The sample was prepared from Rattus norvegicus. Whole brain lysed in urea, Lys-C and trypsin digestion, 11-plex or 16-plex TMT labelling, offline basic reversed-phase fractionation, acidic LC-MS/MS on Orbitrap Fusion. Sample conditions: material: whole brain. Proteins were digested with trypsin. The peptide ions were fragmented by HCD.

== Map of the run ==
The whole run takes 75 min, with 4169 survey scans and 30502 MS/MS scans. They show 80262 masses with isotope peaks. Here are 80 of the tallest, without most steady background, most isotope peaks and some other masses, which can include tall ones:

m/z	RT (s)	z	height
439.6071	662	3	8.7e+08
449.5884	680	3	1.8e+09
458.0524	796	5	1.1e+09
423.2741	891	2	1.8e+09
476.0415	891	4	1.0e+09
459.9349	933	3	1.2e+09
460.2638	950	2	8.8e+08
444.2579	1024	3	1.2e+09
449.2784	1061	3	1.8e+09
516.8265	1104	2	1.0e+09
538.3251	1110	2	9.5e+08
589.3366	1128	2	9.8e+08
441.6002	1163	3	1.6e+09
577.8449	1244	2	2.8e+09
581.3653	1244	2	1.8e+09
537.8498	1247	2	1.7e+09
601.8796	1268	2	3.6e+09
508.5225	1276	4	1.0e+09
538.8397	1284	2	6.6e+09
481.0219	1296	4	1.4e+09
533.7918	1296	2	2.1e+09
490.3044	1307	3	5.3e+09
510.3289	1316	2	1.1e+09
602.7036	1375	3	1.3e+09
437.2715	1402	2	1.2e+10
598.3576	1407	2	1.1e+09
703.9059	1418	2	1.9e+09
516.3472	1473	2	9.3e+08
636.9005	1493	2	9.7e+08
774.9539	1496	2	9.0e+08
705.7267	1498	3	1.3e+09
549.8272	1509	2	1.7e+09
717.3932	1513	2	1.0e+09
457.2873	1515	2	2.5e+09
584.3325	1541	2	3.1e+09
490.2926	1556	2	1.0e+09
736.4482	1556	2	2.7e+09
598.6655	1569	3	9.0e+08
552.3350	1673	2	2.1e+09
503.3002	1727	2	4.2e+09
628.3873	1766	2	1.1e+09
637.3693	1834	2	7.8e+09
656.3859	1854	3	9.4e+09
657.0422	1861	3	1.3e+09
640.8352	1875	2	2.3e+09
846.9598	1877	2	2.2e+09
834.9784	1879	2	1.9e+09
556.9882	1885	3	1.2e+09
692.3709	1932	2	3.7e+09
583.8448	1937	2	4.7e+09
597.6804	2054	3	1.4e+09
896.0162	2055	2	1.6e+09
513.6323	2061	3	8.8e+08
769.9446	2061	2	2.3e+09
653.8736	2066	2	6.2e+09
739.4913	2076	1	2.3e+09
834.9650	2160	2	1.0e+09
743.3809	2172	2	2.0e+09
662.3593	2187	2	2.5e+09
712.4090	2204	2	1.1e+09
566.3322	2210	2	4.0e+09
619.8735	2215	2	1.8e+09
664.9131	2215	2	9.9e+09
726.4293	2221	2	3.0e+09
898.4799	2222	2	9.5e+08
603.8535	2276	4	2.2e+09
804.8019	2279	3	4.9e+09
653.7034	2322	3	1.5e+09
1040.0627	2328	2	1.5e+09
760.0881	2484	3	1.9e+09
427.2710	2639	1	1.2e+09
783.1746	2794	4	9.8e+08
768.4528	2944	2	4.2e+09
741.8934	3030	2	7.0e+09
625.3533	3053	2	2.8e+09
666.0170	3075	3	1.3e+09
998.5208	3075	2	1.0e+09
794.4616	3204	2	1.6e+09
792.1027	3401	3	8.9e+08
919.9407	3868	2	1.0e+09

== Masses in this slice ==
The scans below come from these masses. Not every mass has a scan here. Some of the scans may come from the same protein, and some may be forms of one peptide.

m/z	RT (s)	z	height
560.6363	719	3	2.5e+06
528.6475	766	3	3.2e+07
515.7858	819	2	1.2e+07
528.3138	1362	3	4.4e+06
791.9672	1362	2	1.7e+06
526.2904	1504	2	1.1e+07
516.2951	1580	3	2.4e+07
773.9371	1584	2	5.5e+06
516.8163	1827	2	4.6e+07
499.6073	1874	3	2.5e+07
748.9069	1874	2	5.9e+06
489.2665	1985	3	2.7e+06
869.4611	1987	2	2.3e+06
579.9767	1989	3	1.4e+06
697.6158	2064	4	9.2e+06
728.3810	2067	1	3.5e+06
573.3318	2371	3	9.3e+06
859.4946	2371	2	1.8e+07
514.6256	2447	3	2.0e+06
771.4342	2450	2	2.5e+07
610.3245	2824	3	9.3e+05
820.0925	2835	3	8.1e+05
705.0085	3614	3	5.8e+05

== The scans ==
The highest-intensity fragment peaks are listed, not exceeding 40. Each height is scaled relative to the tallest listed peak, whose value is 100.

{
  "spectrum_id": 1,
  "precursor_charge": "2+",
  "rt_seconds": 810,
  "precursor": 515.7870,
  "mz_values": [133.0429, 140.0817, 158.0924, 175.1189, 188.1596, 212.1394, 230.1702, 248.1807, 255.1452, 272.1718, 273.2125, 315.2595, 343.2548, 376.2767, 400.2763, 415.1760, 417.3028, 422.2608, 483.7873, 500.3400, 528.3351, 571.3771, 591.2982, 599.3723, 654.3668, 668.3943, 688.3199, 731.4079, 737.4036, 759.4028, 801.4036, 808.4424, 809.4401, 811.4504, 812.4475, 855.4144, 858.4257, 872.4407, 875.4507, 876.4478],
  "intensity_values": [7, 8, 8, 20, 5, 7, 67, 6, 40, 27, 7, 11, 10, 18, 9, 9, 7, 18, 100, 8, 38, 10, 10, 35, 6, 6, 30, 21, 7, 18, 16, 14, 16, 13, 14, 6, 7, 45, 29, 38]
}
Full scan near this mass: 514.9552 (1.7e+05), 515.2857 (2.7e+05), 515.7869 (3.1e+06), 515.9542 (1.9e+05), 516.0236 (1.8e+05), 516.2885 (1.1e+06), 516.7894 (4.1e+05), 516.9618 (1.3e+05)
What it could be:
1. [TMT6plex]-LGQAC[Carbamidomethyl]PR (confidence 0.99)
Fragment annotation:
mz,ion
133.0429,imm(C(cam))
158.0924,y1-NH3+
175.1189,y1+
230.1702,intact tag
255.1452,y2-NH3+
272.1718,y2+
315.2595,a1+
343.2548,b1+
400.2763,b2+
415.1760,y3-NH3+
500.3400,a3+
528.3351,b3+
571.3771,a4+
599.3723,b4+
688.3199,y6+
731.4079,a5+
759.4028,b5+

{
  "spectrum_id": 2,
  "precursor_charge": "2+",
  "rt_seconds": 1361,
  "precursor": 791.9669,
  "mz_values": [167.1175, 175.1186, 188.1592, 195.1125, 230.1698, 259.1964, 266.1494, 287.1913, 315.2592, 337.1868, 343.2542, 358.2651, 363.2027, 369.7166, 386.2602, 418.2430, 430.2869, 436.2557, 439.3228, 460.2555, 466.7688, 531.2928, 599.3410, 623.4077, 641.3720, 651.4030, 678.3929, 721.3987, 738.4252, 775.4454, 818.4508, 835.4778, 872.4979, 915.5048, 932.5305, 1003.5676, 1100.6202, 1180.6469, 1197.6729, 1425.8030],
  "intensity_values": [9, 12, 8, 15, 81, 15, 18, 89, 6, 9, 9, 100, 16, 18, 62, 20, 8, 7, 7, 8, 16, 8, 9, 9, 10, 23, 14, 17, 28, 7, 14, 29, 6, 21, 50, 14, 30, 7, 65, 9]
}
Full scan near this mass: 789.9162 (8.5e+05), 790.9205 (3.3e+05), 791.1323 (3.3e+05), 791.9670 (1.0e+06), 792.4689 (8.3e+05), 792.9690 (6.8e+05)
What it could be:
1. [TMT6plex]-GVPPAPPPPAAVQR (confidence 0.99)
Fragment annotation:
mz,ion
167.1175,internal PP-CO
175.1186,y1+
195.1125,internal PP
230.1698,intact tag
259.1964,a1+
266.1494,internal PPA
287.1913,b1+
337.1868,internal PPAA
358.2651,a2+
363.2027,internal PPAP
369.7166,y7++
386.2602,b2+
418.2430,y8++
436.2557,internal PPAAV
460.2555,internal PPAPP
466.7688,y9++
531.2928,internal PPPPAA
599.3410,y12++
623.4077,a5+
641.3720,y6+
651.4030,b5+
721.3987,y7-NH3+
738.4252,y7+
818.4508,y8-NH3+
835.4778,y8+
915.5048,y9-NH3+
932.5305,y9+
1003.5676,y10+
1100.6202,y11+
1180.6469,y12-NH3+
1197.6729,y12+

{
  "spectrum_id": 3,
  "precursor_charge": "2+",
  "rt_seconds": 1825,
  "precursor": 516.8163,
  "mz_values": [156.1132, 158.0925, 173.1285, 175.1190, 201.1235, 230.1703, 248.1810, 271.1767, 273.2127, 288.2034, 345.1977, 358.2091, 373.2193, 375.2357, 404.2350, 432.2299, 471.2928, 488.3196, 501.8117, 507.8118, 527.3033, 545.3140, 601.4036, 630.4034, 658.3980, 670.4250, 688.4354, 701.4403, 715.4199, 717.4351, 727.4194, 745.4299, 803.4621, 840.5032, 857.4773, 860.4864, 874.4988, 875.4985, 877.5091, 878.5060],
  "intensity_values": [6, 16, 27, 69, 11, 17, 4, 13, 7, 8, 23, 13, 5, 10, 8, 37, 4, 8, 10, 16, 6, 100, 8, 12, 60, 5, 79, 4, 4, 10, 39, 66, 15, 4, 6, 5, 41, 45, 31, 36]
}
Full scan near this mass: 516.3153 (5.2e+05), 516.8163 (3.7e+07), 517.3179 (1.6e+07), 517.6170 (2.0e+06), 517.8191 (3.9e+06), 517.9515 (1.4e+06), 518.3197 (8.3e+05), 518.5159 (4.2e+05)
What it could be:
1. [TMT6plex]-DSLISIR (confidence 0.99)
Fragment annotation:
mz,ion
158.0925,y1-NH3+
173.1285,internal SL-CO
175.1190,y1+
201.1235,internal SL
230.1703,intact tag
271.1767,y2-NH3+
288.2034,y2+
345.1977,b1+
358.2091,y3-NH3+
375.2357,y3+
404.2350,a2+
432.2299,b2+
471.2928,y4-NH3+
488.3196,y4+
507.8118,p-H2O++
527.3033,b3-H2O+
545.3140,b3+
601.4036,y5+
630.4034,a4+
658.3980,b4+
670.4250,y6-H2O+
688.4354,y6+
717.4351,a5+
727.4194,b5-H2O+
745.4299,b5+
840.5032,b6-H2O+

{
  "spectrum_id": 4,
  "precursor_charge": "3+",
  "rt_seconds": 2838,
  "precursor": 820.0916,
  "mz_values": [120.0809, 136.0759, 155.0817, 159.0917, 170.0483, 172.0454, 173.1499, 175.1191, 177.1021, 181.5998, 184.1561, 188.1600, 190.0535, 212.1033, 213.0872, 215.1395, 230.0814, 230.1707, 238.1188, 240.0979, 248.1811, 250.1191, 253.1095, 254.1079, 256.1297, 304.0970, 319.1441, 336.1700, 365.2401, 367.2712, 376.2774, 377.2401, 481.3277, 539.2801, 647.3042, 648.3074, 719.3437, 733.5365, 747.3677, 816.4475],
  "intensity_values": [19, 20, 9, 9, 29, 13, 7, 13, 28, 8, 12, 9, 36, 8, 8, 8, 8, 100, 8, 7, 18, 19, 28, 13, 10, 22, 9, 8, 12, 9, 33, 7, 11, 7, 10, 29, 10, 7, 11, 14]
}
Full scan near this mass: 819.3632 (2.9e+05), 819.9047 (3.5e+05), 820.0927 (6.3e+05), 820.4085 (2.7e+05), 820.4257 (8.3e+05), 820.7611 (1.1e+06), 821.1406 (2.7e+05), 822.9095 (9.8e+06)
What it could be:
1. [Acetyl]-M[Oxidation]NYM[Oxidation]PGTASLIEDIDK[TMT6plex]K[TMT6plex] (confidence 0.90)
Fragment annotation:
mz,ion
136.0759,imm(Y)
190.0535,b1+
230.1707,intact tag
238.1188,internal PGT-H2O
240.0979,b2-CH4SO+
256.1297,internal PGT
304.0970,b2+
367.2712,y2++
376.2774,y1+
481.3277,y4++
733.5365,y2+

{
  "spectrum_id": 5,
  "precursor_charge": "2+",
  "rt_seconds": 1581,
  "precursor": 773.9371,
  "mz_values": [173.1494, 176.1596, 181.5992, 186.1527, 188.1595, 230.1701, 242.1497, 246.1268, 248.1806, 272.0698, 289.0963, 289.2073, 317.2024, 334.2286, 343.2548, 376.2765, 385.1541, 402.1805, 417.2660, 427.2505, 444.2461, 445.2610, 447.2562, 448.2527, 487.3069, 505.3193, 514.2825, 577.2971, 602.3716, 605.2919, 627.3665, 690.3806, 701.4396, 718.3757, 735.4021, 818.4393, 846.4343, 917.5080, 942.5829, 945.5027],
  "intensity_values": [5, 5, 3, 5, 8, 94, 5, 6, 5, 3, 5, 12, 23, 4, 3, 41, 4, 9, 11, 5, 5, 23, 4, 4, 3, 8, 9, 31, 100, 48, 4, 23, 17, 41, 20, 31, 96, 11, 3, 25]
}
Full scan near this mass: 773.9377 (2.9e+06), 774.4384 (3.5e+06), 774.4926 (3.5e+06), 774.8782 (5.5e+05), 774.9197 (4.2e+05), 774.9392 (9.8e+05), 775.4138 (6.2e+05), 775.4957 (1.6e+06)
What it could be:
1. [TMT6plex]-SQC[Carbamidomethyl]LQVPEK[TMT6plex] (confidence 0.99)
Fragment annotation:
mz,ion
230.1701,intact tag
242.1497,internal LQ
289.0963,internal QC[Carbamidomethyl]
289.2073,a1+
317.2024,b1+
376.2765,y1+
402.1805,internal QC[Carbamidomethyl]L
417.2660,a2+
427.2505,b2-H2O+
445.2610,b2+
487.3069,y2-H2O+
505.3193,y2+
577.2971,a3+
602.3716,y3+
605.2919,b3+
690.3806,a4+
701.4396,y4+
718.3757,b4+
818.4393,a5+
846.4343,b5+
917.5080,a6+
942.5829,y6+
945.5027,b6+

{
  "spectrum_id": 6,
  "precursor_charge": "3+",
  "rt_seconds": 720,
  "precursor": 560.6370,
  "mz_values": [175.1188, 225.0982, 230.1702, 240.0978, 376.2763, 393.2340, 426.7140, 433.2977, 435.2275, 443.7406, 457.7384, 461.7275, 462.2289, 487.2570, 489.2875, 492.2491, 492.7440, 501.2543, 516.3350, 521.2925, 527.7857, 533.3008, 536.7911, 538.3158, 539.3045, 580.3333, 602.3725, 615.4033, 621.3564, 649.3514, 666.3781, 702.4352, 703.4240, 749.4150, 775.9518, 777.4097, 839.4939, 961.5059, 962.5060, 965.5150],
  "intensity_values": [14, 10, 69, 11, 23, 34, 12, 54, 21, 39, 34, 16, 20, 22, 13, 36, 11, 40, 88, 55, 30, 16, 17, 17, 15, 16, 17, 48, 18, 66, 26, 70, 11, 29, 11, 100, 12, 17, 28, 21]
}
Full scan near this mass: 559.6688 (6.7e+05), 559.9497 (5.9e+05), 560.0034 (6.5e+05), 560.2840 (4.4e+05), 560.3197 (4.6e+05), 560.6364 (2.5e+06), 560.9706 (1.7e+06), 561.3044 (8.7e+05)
What it could be:
1. [TMT6plex]-YQQQHSVM[Oxidation]GK[TMT6plex] (confidence 0.99)
Fragment annotation:
mz,ion
225.0982,internal HS
230.1702,intact tag
376.2763,y1+
393.2340,b1+
433.2977,y2+
443.7406,y6-NH3++
457.7384,b5++
492.2491,b6-H2O++
492.7440,b6-NH3++
501.2543,b6++
516.3350,y3-CH4SO+
521.2925,b2+
539.3045,p-CH4SO+++
580.3333,y3+
615.4033,y4-CH4SO+
621.3564,a3+
649.3514,b3+
702.4352,y5-CH4SO+
749.4150,a4+
777.4097,b4+
839.4939,y6-CH4SO+

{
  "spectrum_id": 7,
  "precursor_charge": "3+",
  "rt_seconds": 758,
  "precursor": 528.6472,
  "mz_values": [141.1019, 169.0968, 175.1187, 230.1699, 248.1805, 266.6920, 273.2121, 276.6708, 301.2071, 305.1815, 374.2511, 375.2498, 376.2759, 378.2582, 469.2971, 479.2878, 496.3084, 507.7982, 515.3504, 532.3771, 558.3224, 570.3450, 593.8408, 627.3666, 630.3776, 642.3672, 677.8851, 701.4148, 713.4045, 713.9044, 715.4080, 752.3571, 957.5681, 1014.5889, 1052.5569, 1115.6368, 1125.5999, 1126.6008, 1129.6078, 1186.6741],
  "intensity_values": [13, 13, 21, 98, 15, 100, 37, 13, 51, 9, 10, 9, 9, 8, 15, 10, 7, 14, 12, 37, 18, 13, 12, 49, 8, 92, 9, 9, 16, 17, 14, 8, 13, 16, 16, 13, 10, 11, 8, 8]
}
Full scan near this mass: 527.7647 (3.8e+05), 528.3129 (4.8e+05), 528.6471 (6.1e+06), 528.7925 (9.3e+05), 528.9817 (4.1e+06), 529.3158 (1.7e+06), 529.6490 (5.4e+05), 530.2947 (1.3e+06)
What it could be:
1. [TMT6plex]-APATGPAAADK[TMT6plex]R (confidence 0.99)
Fragment annotation:
mz,ion
141.1019,internal PA-CO
169.0968,internal PA
175.1187,y1+
230.1699,intact tag
266.6920,y2++
273.2121,a1+
301.2071,b1+
469.2971,b3+
479.2878,y7++
507.7982,y8++
515.3504,y2-NH3+
532.3771,y2+
558.3224,y9++
570.3450,b4+
593.8408,y10++
627.3666,b5+
630.3776,y3-NH3+
642.3672,y11++
701.4148,y4-NH3+
957.5681,y7+
1014.5889,y8+
1052.5569,b10+
1115.6368,y9+
1186.6741,y10+

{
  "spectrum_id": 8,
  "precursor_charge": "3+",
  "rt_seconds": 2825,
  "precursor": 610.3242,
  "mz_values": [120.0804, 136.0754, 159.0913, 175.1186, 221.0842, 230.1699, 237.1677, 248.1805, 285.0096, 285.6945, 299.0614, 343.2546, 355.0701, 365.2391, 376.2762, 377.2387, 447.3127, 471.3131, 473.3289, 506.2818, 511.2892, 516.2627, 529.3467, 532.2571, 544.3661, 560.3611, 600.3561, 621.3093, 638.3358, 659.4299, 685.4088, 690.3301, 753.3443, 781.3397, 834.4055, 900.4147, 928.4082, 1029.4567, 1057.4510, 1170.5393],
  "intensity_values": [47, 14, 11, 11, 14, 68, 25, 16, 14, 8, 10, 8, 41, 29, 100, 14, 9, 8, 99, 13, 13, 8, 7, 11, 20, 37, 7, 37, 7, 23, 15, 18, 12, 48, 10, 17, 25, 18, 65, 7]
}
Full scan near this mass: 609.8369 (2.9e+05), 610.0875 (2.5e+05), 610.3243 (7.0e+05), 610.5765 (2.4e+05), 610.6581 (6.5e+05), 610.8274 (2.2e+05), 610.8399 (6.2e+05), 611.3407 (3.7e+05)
What it could be:
1. [TMT6plex]-FEDC[Carbamidomethyl]FEIVSPK[TMT6plex] (confidence 0.99)
Fragment annotation:
mz,ion
120.0804,imm(F)
230.1699,intact tag
237.1677,y2++
376.2762,y1+
377.2387,b1+
473.3289,y2+
506.2818,b2+
560.3611,y3+
621.3093,b3+
659.4299,y4+
753.3443,a4+
781.3397,b4+
900.4147,a5+
928.4082,b5+
1029.4567,a6+
1057.4510,b6+
1170.5393,b7+

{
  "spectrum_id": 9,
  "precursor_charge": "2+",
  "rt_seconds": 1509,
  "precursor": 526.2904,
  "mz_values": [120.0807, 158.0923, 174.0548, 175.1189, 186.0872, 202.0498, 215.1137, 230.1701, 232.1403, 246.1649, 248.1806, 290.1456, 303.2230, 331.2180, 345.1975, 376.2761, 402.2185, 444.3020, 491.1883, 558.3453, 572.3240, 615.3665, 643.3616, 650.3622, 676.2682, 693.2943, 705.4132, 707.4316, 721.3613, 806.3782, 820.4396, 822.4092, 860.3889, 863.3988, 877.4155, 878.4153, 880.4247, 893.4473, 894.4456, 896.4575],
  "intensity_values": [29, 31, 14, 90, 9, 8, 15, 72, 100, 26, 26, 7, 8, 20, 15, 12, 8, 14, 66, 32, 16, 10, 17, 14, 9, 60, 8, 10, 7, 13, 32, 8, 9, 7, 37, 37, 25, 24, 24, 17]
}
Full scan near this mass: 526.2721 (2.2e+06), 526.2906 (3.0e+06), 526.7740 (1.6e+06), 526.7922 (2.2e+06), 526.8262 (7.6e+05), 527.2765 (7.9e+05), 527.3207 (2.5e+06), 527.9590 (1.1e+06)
What it could be:
1. [TMT6plex]-TLNFDGR (confidence 0.99)
Fragment annotation:
mz,ion
120.0807,imm(F)
158.0923,y1-NH3+
175.1189,y1+
215.1137,y2-NH3+
230.1701,intact tag
232.1403,y2+
303.2230,a1+
331.2180,b1+
444.3020,b2+
558.3453,b3+
705.4132,b4+
721.3613,y6+
820.4396,b5+

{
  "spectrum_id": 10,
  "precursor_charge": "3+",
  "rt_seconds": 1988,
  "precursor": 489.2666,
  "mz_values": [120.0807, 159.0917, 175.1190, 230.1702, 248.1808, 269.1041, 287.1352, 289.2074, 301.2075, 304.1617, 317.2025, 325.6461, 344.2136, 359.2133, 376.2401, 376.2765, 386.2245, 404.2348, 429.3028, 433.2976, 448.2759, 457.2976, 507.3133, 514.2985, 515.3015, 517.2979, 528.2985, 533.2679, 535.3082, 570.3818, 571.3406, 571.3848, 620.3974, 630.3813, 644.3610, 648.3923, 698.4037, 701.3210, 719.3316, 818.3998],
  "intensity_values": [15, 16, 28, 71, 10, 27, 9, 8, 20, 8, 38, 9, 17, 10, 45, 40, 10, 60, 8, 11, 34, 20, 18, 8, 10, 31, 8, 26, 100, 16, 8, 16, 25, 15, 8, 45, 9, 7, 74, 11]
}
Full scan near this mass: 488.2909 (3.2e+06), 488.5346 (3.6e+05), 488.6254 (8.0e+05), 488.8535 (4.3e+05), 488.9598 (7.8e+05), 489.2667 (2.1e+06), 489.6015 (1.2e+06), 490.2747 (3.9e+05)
What it could be:
1. [TMT6plex]-AFSLVGETQER (confidence 0.99)
Fragment annotation:
mz,ion
120.0807,imm(F)
175.1190,y1+
230.1702,intact tag
287.1352,y2-NH3+
301.2075,b1+
304.1617,y2+
448.2759,b2+
507.3133,a3+
517.2979,b3-H2O+
533.2679,y4+
535.3082,b3+
620.3974,a4+
630.3813,b4-H2O+
648.3923,b4+
701.3210,y6-H2O+
719.3316,y6+
818.3998,y7+

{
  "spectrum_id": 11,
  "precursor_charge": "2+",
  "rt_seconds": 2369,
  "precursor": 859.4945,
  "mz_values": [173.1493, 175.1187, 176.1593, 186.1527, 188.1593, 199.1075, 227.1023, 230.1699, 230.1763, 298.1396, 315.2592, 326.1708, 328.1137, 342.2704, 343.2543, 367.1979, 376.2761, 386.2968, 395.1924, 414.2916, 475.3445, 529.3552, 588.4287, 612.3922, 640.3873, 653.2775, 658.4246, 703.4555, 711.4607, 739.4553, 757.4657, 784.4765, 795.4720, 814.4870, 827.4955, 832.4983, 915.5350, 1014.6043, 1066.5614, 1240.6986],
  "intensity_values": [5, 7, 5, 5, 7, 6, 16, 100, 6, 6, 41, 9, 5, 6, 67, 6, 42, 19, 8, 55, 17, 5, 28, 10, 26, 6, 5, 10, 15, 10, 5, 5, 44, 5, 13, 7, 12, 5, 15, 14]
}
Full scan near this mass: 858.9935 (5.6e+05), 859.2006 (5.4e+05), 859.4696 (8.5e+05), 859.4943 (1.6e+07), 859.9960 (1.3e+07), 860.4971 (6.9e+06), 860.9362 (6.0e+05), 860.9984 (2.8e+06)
What it could be:
1. [TMT6plex]-LAPEVM[Oxidation]EDLVK[TMT6plex] (confidence 0.99)
Fragment annotation:
mz,ion
199.1075,internal PE-CO
227.1023,internal PE
230.1699,intact tag
298.1396,internal APE
315.2592,a1+
326.1708,internal PEV
343.2543,b1+
376.2761,y1+
386.2968,a2+
414.2916,b2+
475.3445,y2+
588.4287,y3+
612.3922,a4+
640.3873,b4+
703.4555,y4+
711.4607,a5+
739.4553,b5+
814.4870,y5-H2O+
827.4955,p-CH4SO++
832.4983,y5+
915.5350,y6-CH4SO+
1014.6043,y7-CH4SO+
1066.5614,b8-CH4SO+
1240.6986,y9-CH4SO+

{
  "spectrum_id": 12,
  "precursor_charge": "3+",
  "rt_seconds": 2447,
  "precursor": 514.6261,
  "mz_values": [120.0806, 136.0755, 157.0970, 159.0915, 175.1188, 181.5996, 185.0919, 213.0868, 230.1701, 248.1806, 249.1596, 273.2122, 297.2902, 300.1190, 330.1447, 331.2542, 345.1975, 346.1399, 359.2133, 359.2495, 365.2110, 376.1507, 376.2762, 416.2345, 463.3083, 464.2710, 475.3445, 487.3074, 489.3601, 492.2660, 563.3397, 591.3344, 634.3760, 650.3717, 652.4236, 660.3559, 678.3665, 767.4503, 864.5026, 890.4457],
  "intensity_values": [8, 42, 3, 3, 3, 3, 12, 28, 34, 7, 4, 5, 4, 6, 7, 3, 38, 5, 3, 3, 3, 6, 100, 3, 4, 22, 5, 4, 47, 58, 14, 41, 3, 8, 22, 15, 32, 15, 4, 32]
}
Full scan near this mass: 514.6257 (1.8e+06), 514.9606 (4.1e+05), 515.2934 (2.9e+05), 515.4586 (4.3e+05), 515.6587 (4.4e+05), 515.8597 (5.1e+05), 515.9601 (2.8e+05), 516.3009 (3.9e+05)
What it could be:
1. [TMT6plex]-DFVSPDYLK[TMT6plex] (confidence 0.99)
Fragment annotation:
mz,ion
120.0806,imm(F)
136.0755,imm(Y)
157.0970,internal SP-CO
185.0919,internal SP
213.0868,internal PD
230.1701,intact tag
300.1190,internal SPD
345.1975,b1+
359.2495,y1-NH3+
376.1507,internal PDY
376.2762,y1+
464.2710,a2+
489.3601,y2+
492.2660,b2+
563.3397,a3+
591.3344,b3+
650.3717,a4+
652.4236,y3+
660.3559,b4-H2O+
678.3665,b4+
767.4503,y4+
864.5026,y5+
890.4457,b6+

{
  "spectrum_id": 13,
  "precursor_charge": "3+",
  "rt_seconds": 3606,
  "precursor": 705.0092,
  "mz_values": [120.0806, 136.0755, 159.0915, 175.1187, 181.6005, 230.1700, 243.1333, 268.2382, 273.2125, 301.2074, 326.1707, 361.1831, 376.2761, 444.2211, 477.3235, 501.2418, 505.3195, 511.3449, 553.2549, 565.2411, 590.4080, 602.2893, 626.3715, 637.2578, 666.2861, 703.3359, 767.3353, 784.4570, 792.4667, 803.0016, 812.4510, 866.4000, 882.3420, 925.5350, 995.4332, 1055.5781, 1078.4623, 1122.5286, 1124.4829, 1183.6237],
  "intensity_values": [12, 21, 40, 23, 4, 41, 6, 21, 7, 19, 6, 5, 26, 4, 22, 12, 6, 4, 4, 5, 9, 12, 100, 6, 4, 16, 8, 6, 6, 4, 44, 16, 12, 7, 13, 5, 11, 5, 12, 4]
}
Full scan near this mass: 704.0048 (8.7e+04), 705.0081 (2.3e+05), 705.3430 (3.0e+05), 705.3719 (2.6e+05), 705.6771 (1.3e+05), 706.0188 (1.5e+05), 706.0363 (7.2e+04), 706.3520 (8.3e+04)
What it could be:
1. [TMT6plex]-APIDWIEEYTTGM[Oxidation]ADR (confidence 0.99)
Fragment annotation:
mz,ion
136.0755,imm(Y)
159.0915,imm(W)
175.1187,y1+
230.1700,intact tag
243.1333,internal IE
273.2125,a1+
301.2074,b1+
326.1707,internal PID
361.1831,y3+
444.2211,y4-CH4SO+
501.2418,y5-CH4SO+
511.3449,b3+
565.2411,y5+
602.2893,y6-CH4SO+
626.3715,b4+
666.2861,y6+
703.3359,y7-CH4SO+
767.3353,y7+
784.4570,a5+
812.4510,b5+
866.4000,y8-CH4SO+
925.5350,b6+
1124.4829,y10-CH4SO+
1183.6237,b8+

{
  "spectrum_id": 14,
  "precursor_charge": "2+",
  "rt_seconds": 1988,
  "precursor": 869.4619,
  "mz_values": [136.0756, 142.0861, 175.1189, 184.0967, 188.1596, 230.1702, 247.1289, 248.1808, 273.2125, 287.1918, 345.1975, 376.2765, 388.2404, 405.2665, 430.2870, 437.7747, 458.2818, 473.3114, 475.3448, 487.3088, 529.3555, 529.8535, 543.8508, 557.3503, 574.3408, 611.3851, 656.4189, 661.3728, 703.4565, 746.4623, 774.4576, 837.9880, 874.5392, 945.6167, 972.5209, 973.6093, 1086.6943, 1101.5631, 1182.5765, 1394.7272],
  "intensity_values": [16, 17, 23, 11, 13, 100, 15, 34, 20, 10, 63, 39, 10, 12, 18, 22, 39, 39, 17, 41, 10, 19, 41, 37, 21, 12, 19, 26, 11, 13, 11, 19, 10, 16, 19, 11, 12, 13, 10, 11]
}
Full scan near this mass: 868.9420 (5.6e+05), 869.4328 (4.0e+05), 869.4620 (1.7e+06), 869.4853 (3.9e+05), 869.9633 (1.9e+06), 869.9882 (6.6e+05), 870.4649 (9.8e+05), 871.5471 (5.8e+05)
What it could be:
1. [TMT6plex]-DLVVTQC[Carbamidomethyl]GNAIYR (confidence 0.90)
Fragment annotation:
mz,ion
136.0756,imm(Y)
175.1189,y1+
230.1702,intact tag
345.1975,b1+
430.2870,a2+
458.2818,b2+
529.3555,a3+
557.3503,b3+
656.4189,b4+

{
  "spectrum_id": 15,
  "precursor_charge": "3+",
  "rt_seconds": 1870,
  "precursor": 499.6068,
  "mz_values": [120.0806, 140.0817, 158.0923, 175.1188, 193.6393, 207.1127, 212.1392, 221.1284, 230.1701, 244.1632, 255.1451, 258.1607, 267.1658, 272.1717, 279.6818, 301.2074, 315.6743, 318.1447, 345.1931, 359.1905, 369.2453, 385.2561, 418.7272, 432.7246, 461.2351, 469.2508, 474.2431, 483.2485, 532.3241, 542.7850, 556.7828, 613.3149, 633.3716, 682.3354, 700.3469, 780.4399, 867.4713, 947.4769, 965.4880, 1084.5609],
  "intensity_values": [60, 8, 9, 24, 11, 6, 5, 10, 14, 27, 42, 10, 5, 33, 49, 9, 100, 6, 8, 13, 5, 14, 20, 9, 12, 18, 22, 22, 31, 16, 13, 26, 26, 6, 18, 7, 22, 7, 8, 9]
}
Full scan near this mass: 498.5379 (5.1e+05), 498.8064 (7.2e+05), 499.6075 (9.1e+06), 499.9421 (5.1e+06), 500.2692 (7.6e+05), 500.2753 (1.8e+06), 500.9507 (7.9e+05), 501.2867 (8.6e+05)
What it could be:
1. [TMT6plex]-REDSFTFIPR (confidence 0.99)
Fragment annotation:
mz,ion
120.0806,imm(F)
158.0923,y1-NH3+
175.1188,y1+
193.6393,b1++
230.1701,intact tag
255.1451,y2-NH3+
258.1607,b2++
272.1717,y2+
315.6743,b3++
359.1905,b4++
385.2561,y3+
432.7246,b5++
474.2431,b6-H2O++
483.2485,b6++
532.3241,y4+
556.7828,b7++
633.3716,y5+
700.3469,b4-NH3+
780.4399,y6+
867.4713,y7+
947.4769,b6-H2O+
965.4880,b6+

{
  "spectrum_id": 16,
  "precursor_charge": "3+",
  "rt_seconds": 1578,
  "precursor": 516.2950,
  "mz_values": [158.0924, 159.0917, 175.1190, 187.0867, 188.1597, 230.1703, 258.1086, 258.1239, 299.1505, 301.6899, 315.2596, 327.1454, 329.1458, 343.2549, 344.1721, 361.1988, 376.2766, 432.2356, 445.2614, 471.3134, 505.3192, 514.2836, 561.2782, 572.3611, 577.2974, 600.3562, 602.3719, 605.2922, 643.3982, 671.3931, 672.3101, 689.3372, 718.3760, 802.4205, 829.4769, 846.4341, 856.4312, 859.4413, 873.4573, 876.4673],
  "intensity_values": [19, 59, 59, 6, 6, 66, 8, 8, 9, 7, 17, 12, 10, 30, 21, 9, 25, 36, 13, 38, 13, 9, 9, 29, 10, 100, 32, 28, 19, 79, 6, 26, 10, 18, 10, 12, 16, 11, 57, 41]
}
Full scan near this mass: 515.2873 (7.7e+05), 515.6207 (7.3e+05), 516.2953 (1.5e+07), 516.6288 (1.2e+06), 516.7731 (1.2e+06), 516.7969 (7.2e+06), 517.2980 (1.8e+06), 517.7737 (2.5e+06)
The same neutral mass as scan 5, at another charge and at about the same time. The peaks in common include scan 5's b2+, b3+, b4+, b5+, y1+, y2+ and y3+.
What it could be:
1. [TMT6plex]-SQC[Carbamidomethyl]LQVPEK[TMT6plex] (confidence 0.99)
Fragment annotation:
mz,ion
230.1703,intact tag
301.6899,y3++
376.2766,y1+
445.2614,b2+
505.3192,y2+
577.2974,a3+
602.3719,y3+
605.2922,b3+
718.3760,b4+
846.4341,b5+

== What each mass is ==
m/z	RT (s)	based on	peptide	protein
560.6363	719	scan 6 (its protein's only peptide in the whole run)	[TMT6plex]-YQQQHSVM[Oxidation]GK[TMT6plex]	Pex19 (rests on one peptide)
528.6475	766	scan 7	[TMT6plex]-APATGPAAADK[TMT6plex]R	Hcn1
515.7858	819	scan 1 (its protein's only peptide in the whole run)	[TMT6plex]-LGQAC[Carbamidomethyl]PR	Nav3 (rests on one peptide)
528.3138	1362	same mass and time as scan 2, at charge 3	[TMT6plex]-GVPPAPPPPAAVQR	Hcn1
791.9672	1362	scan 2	[TMT6plex]-GVPPAPPPPAAVQR	Hcn1
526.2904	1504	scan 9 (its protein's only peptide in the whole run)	[TMT6plex]-TLNFDGR	Lingo3 (rests on one peptide)
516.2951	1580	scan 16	[TMT6plex]-SQC[Carbamidomethyl]LQVPEK[TMT6plex]	Pdcd2l
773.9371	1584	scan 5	[TMT6plex]-SQC[Carbamidomethyl]LQVPEK[TMT6plex]	Pdcd2l
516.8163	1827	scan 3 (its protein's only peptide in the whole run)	[TMT6plex]-DSLISIR	Grm1 (rests on one peptide)
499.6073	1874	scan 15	[TMT6plex]-REDSFTFIPR	Gucy1a2
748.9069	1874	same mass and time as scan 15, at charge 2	[TMT6plex]-REDSFTFIPR	Gucy1a2
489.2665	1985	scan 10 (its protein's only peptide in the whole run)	[TMT6plex]-AFSLVGETQER	Psd3 (rests on one peptide)
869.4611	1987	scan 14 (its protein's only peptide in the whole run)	[TMT6plex]-DLVVTQC[Carbamidomethyl]GNAIYR	Gucy1b1 (rests on one peptide)
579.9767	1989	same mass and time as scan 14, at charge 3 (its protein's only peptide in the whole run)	[TMT6plex]-DLVVTQC[Carbamidomethyl]GNAIYR	Gucy1b1 (rests on one peptide)
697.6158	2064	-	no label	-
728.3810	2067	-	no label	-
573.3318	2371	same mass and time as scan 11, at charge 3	[TMT6plex]-LAPEVM[Oxidation]EDLVK[TMT6plex]	Vsnl1
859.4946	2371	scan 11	[TMT6plex]-LAPEVM[Oxidation]EDLVK[TMT6plex]	Vsnl1
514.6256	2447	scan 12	[TMT6plex]-DFVSPDYLK[TMT6plex]	Gde1
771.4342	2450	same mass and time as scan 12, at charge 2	[TMT6plex]-DFVSPDYLK[TMT6plex]	Gde1
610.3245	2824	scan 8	[TMT6plex]-FEDC[Carbamidomethyl]FEIVSPK[TMT6plex]	Gucy1a2
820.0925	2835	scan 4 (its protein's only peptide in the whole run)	[Acetyl]-M[Oxidation]NYM[Oxidation]PGTASLIEDIDK[TMT6plex]K[TMT6plex]	Lsm1 (rests on one peptide)
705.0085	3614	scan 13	[TMT6plex]-APIDWIEEYTTGM[Oxidation]ADR	Alg2

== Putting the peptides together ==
- Scans 2 and 7: 2 peptides of Potassium/sodium hyperpolarization-activated cyclic nucleotide-gated channel 1 (Hcn1, Q9JKB0). These scans cover residues 25-36 and 868-881 of its 902 residues.
- Scans 8 and 15: 2 peptides of Guanylate cyclase soluble subunit alpha-2 (Gucy1a2, Q9WVI4). These scans cover residues 358-368 and 666-675 of its 730 residues.